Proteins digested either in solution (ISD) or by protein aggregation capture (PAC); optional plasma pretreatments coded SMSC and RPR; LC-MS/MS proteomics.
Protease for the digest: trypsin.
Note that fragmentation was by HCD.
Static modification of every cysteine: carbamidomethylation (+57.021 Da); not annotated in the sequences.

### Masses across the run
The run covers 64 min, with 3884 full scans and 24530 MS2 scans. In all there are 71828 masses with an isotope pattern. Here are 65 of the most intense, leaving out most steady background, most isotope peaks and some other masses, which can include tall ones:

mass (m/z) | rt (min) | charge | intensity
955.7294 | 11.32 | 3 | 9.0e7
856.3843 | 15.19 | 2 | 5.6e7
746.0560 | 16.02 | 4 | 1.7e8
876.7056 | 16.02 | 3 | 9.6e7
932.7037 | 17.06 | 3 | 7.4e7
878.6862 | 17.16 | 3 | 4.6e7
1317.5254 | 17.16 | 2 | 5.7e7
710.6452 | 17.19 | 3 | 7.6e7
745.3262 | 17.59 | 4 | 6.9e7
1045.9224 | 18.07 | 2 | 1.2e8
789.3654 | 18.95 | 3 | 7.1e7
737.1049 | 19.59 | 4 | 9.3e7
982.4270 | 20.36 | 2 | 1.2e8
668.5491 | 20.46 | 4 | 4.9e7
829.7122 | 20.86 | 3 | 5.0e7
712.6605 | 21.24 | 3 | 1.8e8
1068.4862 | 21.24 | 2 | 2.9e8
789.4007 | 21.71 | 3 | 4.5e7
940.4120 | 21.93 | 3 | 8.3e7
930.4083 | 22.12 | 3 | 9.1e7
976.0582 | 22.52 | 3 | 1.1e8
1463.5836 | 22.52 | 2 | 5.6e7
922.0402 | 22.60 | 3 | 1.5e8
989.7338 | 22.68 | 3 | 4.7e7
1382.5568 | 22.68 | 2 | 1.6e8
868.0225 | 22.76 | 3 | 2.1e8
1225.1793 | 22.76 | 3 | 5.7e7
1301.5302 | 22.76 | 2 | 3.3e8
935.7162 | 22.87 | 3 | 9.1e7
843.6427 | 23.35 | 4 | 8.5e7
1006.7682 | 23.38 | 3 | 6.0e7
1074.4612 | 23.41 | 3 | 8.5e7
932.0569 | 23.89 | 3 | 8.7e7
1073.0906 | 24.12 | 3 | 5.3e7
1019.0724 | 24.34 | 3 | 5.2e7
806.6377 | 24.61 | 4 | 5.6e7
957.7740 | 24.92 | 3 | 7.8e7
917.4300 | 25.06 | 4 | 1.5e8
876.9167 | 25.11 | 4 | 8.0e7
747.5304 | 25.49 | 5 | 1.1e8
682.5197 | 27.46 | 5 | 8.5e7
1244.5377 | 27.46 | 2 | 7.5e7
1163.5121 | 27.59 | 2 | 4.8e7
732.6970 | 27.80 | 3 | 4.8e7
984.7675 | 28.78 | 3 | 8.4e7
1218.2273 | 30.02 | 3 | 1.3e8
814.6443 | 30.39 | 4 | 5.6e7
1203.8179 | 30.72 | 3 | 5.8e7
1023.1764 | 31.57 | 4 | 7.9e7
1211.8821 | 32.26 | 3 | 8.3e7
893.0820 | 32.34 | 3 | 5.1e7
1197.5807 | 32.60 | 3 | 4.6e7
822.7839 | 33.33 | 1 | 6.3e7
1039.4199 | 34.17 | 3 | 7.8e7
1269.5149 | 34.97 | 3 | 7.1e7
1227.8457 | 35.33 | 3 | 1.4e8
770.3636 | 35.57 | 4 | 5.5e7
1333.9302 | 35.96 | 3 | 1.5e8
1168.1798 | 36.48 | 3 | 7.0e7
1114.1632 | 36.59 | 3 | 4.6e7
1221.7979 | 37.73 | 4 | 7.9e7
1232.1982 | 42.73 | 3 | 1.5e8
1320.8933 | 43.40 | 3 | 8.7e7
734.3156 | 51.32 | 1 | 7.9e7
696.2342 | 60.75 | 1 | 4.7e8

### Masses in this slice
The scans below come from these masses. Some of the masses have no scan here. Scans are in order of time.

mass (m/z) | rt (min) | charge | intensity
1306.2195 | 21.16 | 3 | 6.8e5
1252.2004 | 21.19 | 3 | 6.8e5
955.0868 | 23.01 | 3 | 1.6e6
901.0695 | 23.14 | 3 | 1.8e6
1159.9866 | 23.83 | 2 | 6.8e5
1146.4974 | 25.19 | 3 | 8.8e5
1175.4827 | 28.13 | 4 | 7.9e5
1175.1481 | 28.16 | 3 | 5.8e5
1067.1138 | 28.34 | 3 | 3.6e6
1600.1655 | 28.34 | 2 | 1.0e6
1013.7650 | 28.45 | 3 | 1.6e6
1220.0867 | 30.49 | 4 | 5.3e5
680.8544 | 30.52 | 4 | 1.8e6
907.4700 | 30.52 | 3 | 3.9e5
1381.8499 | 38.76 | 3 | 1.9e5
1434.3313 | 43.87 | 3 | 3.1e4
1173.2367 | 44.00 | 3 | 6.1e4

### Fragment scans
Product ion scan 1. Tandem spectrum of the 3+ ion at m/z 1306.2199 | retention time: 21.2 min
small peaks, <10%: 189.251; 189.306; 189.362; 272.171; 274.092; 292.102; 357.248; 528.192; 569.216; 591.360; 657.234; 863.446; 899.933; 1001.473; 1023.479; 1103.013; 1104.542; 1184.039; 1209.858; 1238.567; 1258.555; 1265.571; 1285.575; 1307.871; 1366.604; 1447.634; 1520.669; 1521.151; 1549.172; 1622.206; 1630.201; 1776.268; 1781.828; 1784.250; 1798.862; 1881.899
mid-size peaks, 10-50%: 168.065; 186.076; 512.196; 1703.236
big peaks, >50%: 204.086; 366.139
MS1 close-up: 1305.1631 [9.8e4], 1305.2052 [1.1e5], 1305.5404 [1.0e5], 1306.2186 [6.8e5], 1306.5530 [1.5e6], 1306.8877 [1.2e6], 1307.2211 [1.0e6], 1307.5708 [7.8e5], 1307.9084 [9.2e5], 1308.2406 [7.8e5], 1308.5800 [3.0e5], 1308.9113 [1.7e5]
Best candidate: AIYNVSQCPGHQATPR plus an N-glycan near 2118 Da; its composition is open - 90%
Peak labels: 168.065 [HexNAc-2H2O oxonium]; 186.076 [HexNAc-H2O oxonium]; 204.086 [HexNAc oxonium]; 272.171 [y2]; 366.139 [HexHexNAc oxonium]; 512.196 [HexHexNAcFuc oxonium]; 528.192 [Hex2HexNAc oxonium]; 863.446 [y8]; 899.933 [Y0²⁺]; 1001.473 [Y1²⁺]; 1023.479 [y9]; 1103.013 [Y2²⁺]; 1184.039 [Y3²⁺]; 1238.567 [y11]; 1798.862 [Y0]

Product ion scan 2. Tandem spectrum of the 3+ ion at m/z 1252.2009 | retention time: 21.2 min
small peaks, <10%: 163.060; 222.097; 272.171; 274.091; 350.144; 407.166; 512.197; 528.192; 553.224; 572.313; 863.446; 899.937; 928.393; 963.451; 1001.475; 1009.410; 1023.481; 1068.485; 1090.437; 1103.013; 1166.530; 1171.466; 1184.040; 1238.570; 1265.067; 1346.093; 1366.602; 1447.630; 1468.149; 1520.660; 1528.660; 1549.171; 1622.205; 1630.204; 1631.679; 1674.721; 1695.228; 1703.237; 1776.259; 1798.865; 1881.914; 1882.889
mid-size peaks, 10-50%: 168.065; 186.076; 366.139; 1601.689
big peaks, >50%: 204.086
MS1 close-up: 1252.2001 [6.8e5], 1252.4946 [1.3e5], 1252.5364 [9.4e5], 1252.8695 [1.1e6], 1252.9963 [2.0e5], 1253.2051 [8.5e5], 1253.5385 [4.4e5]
Best candidate: AIYNVSQCPGHQATPR plus an N-glycan near 1956 Da; its composition is open - 90%
Peak labels: 168.065 [HexNAc-2H2O oxonium]; 186.076 [HexNAc-H2O oxonium]; 204.086 [HexNAc oxonium]; 272.171 [y2]; 366.139 [HexHexNAc oxonium]; 512.197 [HexHexNAcFuc oxonium]; 528.192 [Hex2HexNAc oxonium]; 572.313 [y5]; 863.446 [y8]; 899.937 [Y0²⁺]; 1001.475 [Y1²⁺]; 1023.481 [y9]; 1103.013 [Y2²⁺]; 1184.040 [Y3²⁺]; 1238.570 [y11]; 1265.067 [Y4²⁺]; 1346.093 [Y5²⁺]; 1798.865 [Y0]

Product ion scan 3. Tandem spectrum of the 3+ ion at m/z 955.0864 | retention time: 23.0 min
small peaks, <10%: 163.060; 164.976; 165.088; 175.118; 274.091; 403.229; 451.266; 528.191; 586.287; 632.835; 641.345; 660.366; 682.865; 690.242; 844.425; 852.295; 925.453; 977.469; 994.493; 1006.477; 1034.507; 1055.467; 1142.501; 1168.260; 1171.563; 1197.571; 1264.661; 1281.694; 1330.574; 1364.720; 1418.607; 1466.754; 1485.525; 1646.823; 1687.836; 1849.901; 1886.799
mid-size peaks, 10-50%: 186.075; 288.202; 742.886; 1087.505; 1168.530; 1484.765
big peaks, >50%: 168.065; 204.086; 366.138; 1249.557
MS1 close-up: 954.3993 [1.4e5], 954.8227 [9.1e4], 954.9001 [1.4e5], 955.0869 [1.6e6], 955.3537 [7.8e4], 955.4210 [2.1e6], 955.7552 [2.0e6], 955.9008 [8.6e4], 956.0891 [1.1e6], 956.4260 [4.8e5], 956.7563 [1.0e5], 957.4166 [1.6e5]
Best candidate: ITVHGN(HexNAc3Hex6)GSLDIR - 90%
Peak labels: 168.065 [HexNAc-2H2O oxonium]; 175.118 [y1]; 186.075 [HexNAc-H2O oxonium]; 204.086 [HexNAc oxonium]; 288.202 [y2]; 366.138 [HexHexNAc oxonium]; 403.229 [y3]; 451.266 [b4]; 528.191 [Hex2HexNAc oxonium]; 641.345 [Y0²⁺]; 660.366 [y6]; 742.886 [Y1²⁺]; 844.425 [Y2²⁺]; 925.453 [Y3²⁺]; 977.469 [b10-NH3]; 994.493 [b10]; 1006.477 [Y4²⁺]; 1087.505 [Y5²⁺]; 1281.694 [Y0]; 1484.765 [Y1]; 1687.836 [Y2]; 1849.901 [Y3]

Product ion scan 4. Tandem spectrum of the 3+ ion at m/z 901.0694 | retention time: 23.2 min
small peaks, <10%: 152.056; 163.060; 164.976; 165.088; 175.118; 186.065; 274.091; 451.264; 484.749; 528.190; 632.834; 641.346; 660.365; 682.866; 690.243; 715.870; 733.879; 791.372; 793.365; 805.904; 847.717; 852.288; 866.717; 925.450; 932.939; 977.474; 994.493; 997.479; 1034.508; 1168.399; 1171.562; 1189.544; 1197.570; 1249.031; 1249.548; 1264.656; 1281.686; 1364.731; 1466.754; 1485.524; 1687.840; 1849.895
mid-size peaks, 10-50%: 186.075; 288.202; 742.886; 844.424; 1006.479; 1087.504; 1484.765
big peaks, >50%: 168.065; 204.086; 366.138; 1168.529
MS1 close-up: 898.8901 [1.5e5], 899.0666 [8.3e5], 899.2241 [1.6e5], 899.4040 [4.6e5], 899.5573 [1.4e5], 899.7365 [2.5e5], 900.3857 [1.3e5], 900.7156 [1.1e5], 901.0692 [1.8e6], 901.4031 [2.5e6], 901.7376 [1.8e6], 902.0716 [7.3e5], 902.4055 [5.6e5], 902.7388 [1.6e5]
Best candidate: ITVHGN(HexNAc3Hex5)GSLDIR - 90%
Peak labels: 168.065 [HexNAc-2H2O oxonium]; 175.118 [y1]; 186.075 [HexNAc-H2O oxonium]; 204.086 [HexNAc oxonium]; 288.202 [y2]; 366.138 [HexHexNAc oxonium]; 451.264 [b4]; 484.749 [y9²⁺]; 528.190 [Hex2HexNAc oxonium]; 641.346 [Y0²⁺]; 660.365 [y6]; 742.886 [Y1²⁺]; 844.424 [Y2²⁺]; 925.450 [Y3²⁺]; 977.474 [b10-NH3]; 994.493 [b10]; 1006.479 [Y4²⁺]; 1087.504 [Y5²⁺]; 1281.686 [Y0]; 1484.765 [Y1]; 1687.840 [Y2]; 1849.895 [Y3]

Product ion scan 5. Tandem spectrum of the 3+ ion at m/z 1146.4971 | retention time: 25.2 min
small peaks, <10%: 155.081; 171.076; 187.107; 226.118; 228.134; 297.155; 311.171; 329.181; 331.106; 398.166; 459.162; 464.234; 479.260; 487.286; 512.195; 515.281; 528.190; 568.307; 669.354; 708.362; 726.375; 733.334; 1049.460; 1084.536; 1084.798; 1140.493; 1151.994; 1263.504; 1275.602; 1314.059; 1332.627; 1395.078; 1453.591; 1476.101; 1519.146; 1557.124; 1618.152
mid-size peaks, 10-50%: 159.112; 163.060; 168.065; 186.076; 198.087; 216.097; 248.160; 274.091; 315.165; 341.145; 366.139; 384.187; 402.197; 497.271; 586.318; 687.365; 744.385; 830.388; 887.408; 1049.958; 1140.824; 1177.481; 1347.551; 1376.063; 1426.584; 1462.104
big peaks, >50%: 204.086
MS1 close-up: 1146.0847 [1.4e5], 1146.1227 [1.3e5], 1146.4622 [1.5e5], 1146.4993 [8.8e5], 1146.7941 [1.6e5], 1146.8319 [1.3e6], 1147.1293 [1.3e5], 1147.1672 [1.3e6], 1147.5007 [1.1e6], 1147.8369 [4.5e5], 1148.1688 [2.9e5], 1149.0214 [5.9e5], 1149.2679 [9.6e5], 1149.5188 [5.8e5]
Best candidate: SVQSLATGPAGDP(ox)GCQTCAACGPGPHGPPGDTDTK - 35% / none of these - 65%
Peak labels: 155.081 [GP internal]; 159.112 [a2]; 171.076 [P(ox)G internal]; 187.107 [b2]; 198.087 [QS-H2O internal]; 216.097 [QS internal]; 226.118 [GPA internal]; 228.134 [VQ internal]; 248.160 [y2]; 297.155 [b3-H2O]; 311.171 [QSL-H2O internal]; 315.165 [b3]; 329.181 [QSL internal]; 331.106 [P(ox)GC internal]; 341.145 [PAGD internal]; 384.187 [b4-H2O]; 402.197 [b4]; 459.162 [P(ox)GCQ internal]; 464.234 [y4]; 487.286 [a5]; 497.271 [b5-H2O]; 515.281 [b5]; 568.307 [b6-H2O]; 586.318 [b6]; 669.354 [b7-H2O]; 687.365 [b7]; 726.375 [b8-H2O]; 733.334 [y7]; 744.385 [b8]; 830.388 [y8]; 887.408 [y9]; 1140.493 [prec-H2O³⁺]; 1140.824 [prec-NH3³⁺]; 1177.481 [y23²⁺]; 1263.504 [y25²⁺]; 1275.602 [y13]; 1332.627 [y14]; 1347.551 [y27²⁺]; 1376.063 [y28²⁺]; 1426.584 [y29²⁺]; 1453.591 [y30-NH3²⁺]; 1462.104 [y30²⁺]

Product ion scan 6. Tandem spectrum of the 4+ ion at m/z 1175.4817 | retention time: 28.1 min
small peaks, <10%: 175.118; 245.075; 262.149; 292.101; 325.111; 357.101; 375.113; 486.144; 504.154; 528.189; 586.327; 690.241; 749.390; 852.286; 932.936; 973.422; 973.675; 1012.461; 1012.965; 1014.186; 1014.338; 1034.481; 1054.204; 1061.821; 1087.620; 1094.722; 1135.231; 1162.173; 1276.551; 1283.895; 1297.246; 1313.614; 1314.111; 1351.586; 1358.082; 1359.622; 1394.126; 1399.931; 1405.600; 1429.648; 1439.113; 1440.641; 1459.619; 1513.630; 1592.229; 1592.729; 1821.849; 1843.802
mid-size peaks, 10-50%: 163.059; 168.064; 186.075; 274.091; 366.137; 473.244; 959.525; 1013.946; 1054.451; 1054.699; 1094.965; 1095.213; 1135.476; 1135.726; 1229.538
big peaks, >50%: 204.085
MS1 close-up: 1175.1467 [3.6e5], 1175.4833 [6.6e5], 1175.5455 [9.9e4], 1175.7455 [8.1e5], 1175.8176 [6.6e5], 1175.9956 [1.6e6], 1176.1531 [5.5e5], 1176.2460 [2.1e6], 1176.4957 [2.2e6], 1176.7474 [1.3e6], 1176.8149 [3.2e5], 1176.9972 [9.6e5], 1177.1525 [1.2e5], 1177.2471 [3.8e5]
Best candidate: not identified

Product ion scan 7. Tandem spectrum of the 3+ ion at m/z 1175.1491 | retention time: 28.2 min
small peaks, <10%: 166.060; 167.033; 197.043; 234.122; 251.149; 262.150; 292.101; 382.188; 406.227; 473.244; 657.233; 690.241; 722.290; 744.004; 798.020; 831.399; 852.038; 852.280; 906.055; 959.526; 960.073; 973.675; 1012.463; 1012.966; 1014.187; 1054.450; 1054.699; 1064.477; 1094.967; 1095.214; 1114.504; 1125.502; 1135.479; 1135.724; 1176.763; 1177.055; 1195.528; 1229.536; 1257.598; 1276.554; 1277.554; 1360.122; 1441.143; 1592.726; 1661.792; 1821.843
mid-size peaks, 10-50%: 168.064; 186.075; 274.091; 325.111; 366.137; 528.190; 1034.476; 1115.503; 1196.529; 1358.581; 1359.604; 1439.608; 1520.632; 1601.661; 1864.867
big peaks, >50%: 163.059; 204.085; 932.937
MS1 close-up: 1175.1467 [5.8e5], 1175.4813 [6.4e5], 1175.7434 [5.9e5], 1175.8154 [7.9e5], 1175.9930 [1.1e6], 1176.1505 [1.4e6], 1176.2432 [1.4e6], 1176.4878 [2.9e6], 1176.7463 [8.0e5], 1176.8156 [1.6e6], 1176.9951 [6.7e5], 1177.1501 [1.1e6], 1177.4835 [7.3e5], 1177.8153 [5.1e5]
Best candidate: no peptide assigned

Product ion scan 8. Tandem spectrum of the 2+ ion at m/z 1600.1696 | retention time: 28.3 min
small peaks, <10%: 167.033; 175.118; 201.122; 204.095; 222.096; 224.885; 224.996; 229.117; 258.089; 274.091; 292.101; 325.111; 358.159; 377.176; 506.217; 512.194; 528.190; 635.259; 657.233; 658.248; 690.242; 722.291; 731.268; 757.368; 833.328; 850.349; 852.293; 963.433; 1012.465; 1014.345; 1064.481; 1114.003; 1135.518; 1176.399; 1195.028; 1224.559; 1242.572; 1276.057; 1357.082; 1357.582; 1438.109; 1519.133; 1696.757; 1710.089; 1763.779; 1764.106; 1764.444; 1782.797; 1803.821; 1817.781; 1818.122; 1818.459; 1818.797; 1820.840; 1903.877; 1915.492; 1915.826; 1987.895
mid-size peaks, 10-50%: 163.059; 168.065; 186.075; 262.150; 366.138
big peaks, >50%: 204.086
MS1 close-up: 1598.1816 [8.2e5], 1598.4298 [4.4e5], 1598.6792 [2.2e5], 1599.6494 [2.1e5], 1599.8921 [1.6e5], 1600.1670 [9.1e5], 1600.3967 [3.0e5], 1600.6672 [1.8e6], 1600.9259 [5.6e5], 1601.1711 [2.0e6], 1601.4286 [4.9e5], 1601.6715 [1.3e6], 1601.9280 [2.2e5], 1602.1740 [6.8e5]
Best candidate: DLEITNATLQSEEDSR with an N-glycan of about 1378 Da, composition not settled - 90%
Peak labels: 168.065 [HexNAc-2H2O oxonium]; 175.118 [y1]; 186.075 [HexNAc-H2O oxonium]; 201.122 [a2]; 204.086 [HexNAc oxonium]; 229.117 [b2]; 262.150 [y2]; 358.159 [b3]; 366.138 [HexHexNAc oxonium]; 377.176 [y3]; 506.217 [y4]; 528.190 [Hex2HexNAc oxonium]; 635.259 [y5]; 722.291 [y6]; 757.368 [b7]; 833.328 [y7-NH3]; 850.349 [y7]; 963.433 [y8]; 1012.465 [Y1²⁺]; 1064.481 [y9]; 1114.003 [Y2²⁺]; 1135.518 [y10]; 1195.028 [Y3²⁺]; 1276.057 [Y4²⁺]; 1357.082 [Y5²⁺]; 1357.582 [Y5²⁺ isotope]; 1820.840 [Y0]

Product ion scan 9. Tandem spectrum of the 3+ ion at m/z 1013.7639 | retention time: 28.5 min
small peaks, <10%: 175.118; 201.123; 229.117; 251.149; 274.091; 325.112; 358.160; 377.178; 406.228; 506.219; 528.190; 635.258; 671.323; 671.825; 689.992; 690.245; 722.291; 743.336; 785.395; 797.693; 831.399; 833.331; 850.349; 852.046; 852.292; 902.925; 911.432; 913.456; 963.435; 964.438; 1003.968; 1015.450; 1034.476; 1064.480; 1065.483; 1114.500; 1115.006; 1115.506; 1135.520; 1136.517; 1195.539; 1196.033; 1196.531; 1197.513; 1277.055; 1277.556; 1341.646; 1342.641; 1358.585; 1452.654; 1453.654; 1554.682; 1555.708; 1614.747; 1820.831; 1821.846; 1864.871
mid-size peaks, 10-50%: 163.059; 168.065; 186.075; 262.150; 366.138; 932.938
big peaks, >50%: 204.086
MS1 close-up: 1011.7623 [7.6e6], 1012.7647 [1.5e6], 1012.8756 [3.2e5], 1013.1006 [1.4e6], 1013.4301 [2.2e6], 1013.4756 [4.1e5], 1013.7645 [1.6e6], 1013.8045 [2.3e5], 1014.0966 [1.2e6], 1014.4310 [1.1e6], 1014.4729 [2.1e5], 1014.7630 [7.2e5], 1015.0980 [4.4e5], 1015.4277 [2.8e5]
Best candidate: unidentified

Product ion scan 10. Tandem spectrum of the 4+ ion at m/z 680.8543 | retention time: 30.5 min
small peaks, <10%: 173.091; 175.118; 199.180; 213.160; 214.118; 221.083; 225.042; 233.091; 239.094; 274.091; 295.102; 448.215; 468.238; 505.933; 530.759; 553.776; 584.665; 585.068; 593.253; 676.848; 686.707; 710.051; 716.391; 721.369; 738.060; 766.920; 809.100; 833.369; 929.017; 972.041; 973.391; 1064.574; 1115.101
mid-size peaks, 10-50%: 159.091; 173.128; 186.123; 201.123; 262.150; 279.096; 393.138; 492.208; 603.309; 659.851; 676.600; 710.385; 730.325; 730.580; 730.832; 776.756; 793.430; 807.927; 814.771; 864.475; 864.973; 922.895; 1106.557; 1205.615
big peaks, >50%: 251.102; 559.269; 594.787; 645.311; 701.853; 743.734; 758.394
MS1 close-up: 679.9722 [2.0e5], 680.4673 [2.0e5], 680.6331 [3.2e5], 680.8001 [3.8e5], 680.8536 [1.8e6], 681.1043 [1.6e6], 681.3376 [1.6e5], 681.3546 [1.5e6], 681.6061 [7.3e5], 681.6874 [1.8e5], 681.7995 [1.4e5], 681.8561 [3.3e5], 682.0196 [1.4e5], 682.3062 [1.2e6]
Best candidate: DYNVTANSKLVIITAGARQQEGESR - 99%
Peak labels: 173.091 [TA internal]; 173.128 [VT-CO internal]; 175.118 [y1]; 186.123 [NV-CO internal]; 201.123 [VT internal]; 213.160 [LV internal]; 214.118 [NV internal]; 251.102 [a2]; 262.150 [y2]; 279.096 [b2]; 393.138 [b3]; 448.215 [y4]; 468.238 [y13³⁺]; 492.208 [b4]; 505.933 [y14³⁺]; 530.759 [y9²⁺]; 553.776 [b10²⁺]; 559.269 [y10²⁺]; 593.253 [b5]; 594.787 [y11²⁺]; 603.309 [b11²⁺]; 645.311 [y12²⁺]; 659.851 [b12²⁺]; 676.600 [prec-NH3⁴⁺]; 676.848 [prec-NH3⁴⁺ isotope]; 701.853 [y13²⁺]; 710.051 [y20³⁺]; 716.391 [b13²⁺]; 743.734 [y21³⁺]; 758.394 [y14²⁺]; 766.920 [b14²⁺]; 776.756 [y22³⁺]; 793.430 [b15-H2O²⁺]; 807.927 [y15²⁺]; 814.771 [y23³⁺]; 833.369 [y7]; 864.475 [y16²⁺]; 864.973 [y16²⁺ isotope]; 972.041 [y18²⁺]; 1064.574 [y20²⁺]; 1115.101 [y21²⁺]; 1205.615 [b11]

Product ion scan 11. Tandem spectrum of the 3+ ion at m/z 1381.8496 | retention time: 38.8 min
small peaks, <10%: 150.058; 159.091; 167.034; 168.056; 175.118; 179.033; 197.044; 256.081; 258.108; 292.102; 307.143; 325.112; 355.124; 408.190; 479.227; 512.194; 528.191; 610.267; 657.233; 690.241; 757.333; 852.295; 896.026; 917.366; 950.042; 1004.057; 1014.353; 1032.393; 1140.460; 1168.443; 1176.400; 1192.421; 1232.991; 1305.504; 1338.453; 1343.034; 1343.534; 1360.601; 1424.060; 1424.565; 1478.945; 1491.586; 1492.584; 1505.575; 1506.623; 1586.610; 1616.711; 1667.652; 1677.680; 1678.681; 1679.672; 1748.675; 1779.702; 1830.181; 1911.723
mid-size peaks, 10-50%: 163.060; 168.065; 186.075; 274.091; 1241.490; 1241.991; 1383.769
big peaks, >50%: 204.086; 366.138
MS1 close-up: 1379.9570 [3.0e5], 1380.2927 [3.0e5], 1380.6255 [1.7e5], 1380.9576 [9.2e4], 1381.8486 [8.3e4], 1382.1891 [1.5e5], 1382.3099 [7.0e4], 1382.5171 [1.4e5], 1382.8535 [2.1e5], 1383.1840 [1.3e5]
Best candidate: QENETWWLCDCFMATCK, glycosylated (about 1865 Da of glycan, composition uncertain) - 90%
Peak labels: 159.091 [imm W]; 168.065 [HexNAc-2H2O oxonium]; 186.075 [HexNAc-H2O oxonium]; 204.086 [HexNAc oxonium]; 258.108 [b2]; 307.143 [y2]; 355.124 [b3-NH3]; 366.138 [HexHexNAc oxonium]; 408.190 [y3]; 479.227 [y4]; 528.191 [Hex2HexNAc oxonium]; 610.267 [y5]; 757.333 [y6]; 917.366 [y7]; 1032.393 [y8]; 1192.421 [y9]; 1241.490 [Y1²⁺]; 1241.991 [Y1²⁺ isotope]; 1305.504 [y10]; 1343.034 [Y2²⁺]; 1343.534 [Y2²⁺ isotope]; 1424.060 [Y3²⁺]; 1424.565 [Y3²⁺ isotope]; 1491.586 [y11]; 1492.584 [y11 isotope]

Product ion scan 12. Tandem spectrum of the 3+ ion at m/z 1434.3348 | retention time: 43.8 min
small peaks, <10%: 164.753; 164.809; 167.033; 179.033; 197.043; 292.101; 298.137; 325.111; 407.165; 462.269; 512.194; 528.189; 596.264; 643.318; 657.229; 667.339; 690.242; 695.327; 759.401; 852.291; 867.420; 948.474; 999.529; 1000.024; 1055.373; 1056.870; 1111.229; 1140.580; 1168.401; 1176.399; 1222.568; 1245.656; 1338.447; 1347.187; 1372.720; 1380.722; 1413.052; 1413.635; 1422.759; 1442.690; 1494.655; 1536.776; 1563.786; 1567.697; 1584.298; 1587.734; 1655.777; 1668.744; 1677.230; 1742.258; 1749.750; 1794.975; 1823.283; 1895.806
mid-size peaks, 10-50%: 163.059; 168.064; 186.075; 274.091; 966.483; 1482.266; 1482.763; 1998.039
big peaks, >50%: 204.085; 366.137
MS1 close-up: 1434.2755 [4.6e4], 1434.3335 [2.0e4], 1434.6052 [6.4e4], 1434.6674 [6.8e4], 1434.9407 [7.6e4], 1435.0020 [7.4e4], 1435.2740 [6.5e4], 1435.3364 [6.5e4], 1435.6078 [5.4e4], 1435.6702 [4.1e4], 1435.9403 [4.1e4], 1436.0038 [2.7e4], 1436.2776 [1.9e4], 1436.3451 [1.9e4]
Best candidate: unknown

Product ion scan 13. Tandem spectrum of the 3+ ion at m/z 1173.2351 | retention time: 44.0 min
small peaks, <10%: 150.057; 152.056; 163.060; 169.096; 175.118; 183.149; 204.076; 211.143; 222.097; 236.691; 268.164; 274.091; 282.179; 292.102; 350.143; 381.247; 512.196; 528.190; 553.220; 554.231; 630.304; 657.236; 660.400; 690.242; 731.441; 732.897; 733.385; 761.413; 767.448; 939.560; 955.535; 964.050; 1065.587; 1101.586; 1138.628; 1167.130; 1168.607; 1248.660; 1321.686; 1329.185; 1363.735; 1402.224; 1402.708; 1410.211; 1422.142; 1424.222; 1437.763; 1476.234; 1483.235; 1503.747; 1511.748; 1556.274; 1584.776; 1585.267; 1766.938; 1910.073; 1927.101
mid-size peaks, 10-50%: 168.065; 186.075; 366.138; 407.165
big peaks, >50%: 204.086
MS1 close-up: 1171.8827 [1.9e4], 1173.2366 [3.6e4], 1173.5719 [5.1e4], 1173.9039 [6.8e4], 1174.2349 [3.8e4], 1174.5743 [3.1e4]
Best candidate: LPAVWSITTLNATSALLR plus an N-glycan near 1591 Da; its composition is open - 90%
Peak labels: 168.065 [HexNAc-2H2O oxonium]; 169.096 [PA internal]; 175.118 [y1]; 183.149 [a2]; 186.075 [HexNAc-H2O oxonium]; 204.086 [HexNAc oxonium]; 211.143 [b2]; 268.164 [PAV internal]; 282.179 [b3]; 366.138 [HexHexNAc oxonium]; 381.247 [b4]; 512.196 [HexHexNAcFuc oxonium]; 528.190 [Hex2HexNAc oxonium]; 660.400 [y6]; 731.441 [y7]; 767.448 [b7]; 964.050 [Y0²⁺]; 1065.587 [Y1²⁺]; 1138.628 [Y1+Fuc²⁺]; 1167.130 [Y2²⁺]; 1329.185 [Y4²⁺]; 1410.211 [Y5²⁺]; 1437.763 [b14-H2O]; 1927.101 [Y0]

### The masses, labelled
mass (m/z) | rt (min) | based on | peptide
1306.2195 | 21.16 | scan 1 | AIYNVSQCPGHQATPR plus an N-glycan near 2118 Da; its composition is open
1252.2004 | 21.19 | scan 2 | AIYNVSQCPGHQATPR with an N-glycan of about 1956 Da, composition not settled
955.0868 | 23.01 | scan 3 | ITVHGN(HexNAc3Hex6)GSLDIR
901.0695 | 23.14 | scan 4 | ITVHGN(HexNAc3Hex5)GSLDIR
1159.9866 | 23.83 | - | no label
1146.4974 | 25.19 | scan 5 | SVQSLATGPAGDP(ox)GCQTCAACGPGPHGPPGDTDTK (only a guess)
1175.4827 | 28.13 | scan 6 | no label
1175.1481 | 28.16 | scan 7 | no label
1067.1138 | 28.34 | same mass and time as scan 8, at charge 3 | DLEITNATLQSEEDSR plus an N-glycan near 1378 Da; its composition is open
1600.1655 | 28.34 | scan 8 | DLEITNATLQSEEDSR with an N-glycan of about 1378 Da, composition not settled
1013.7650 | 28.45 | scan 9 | no label
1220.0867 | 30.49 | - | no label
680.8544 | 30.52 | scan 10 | DYNVTANSKLVIITAGARQQEGESR
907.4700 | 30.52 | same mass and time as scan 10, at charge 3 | DYNVTANSKLVIITAGARQQEGESR
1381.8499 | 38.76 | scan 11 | QENETWWLCDCFMATCK with an N-glycan of about 1865 Da, composition not settled
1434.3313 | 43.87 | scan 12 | no label
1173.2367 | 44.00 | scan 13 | LPAVWSITTLNATSALLR plus an N-glycan near 1591 Da; its composition is open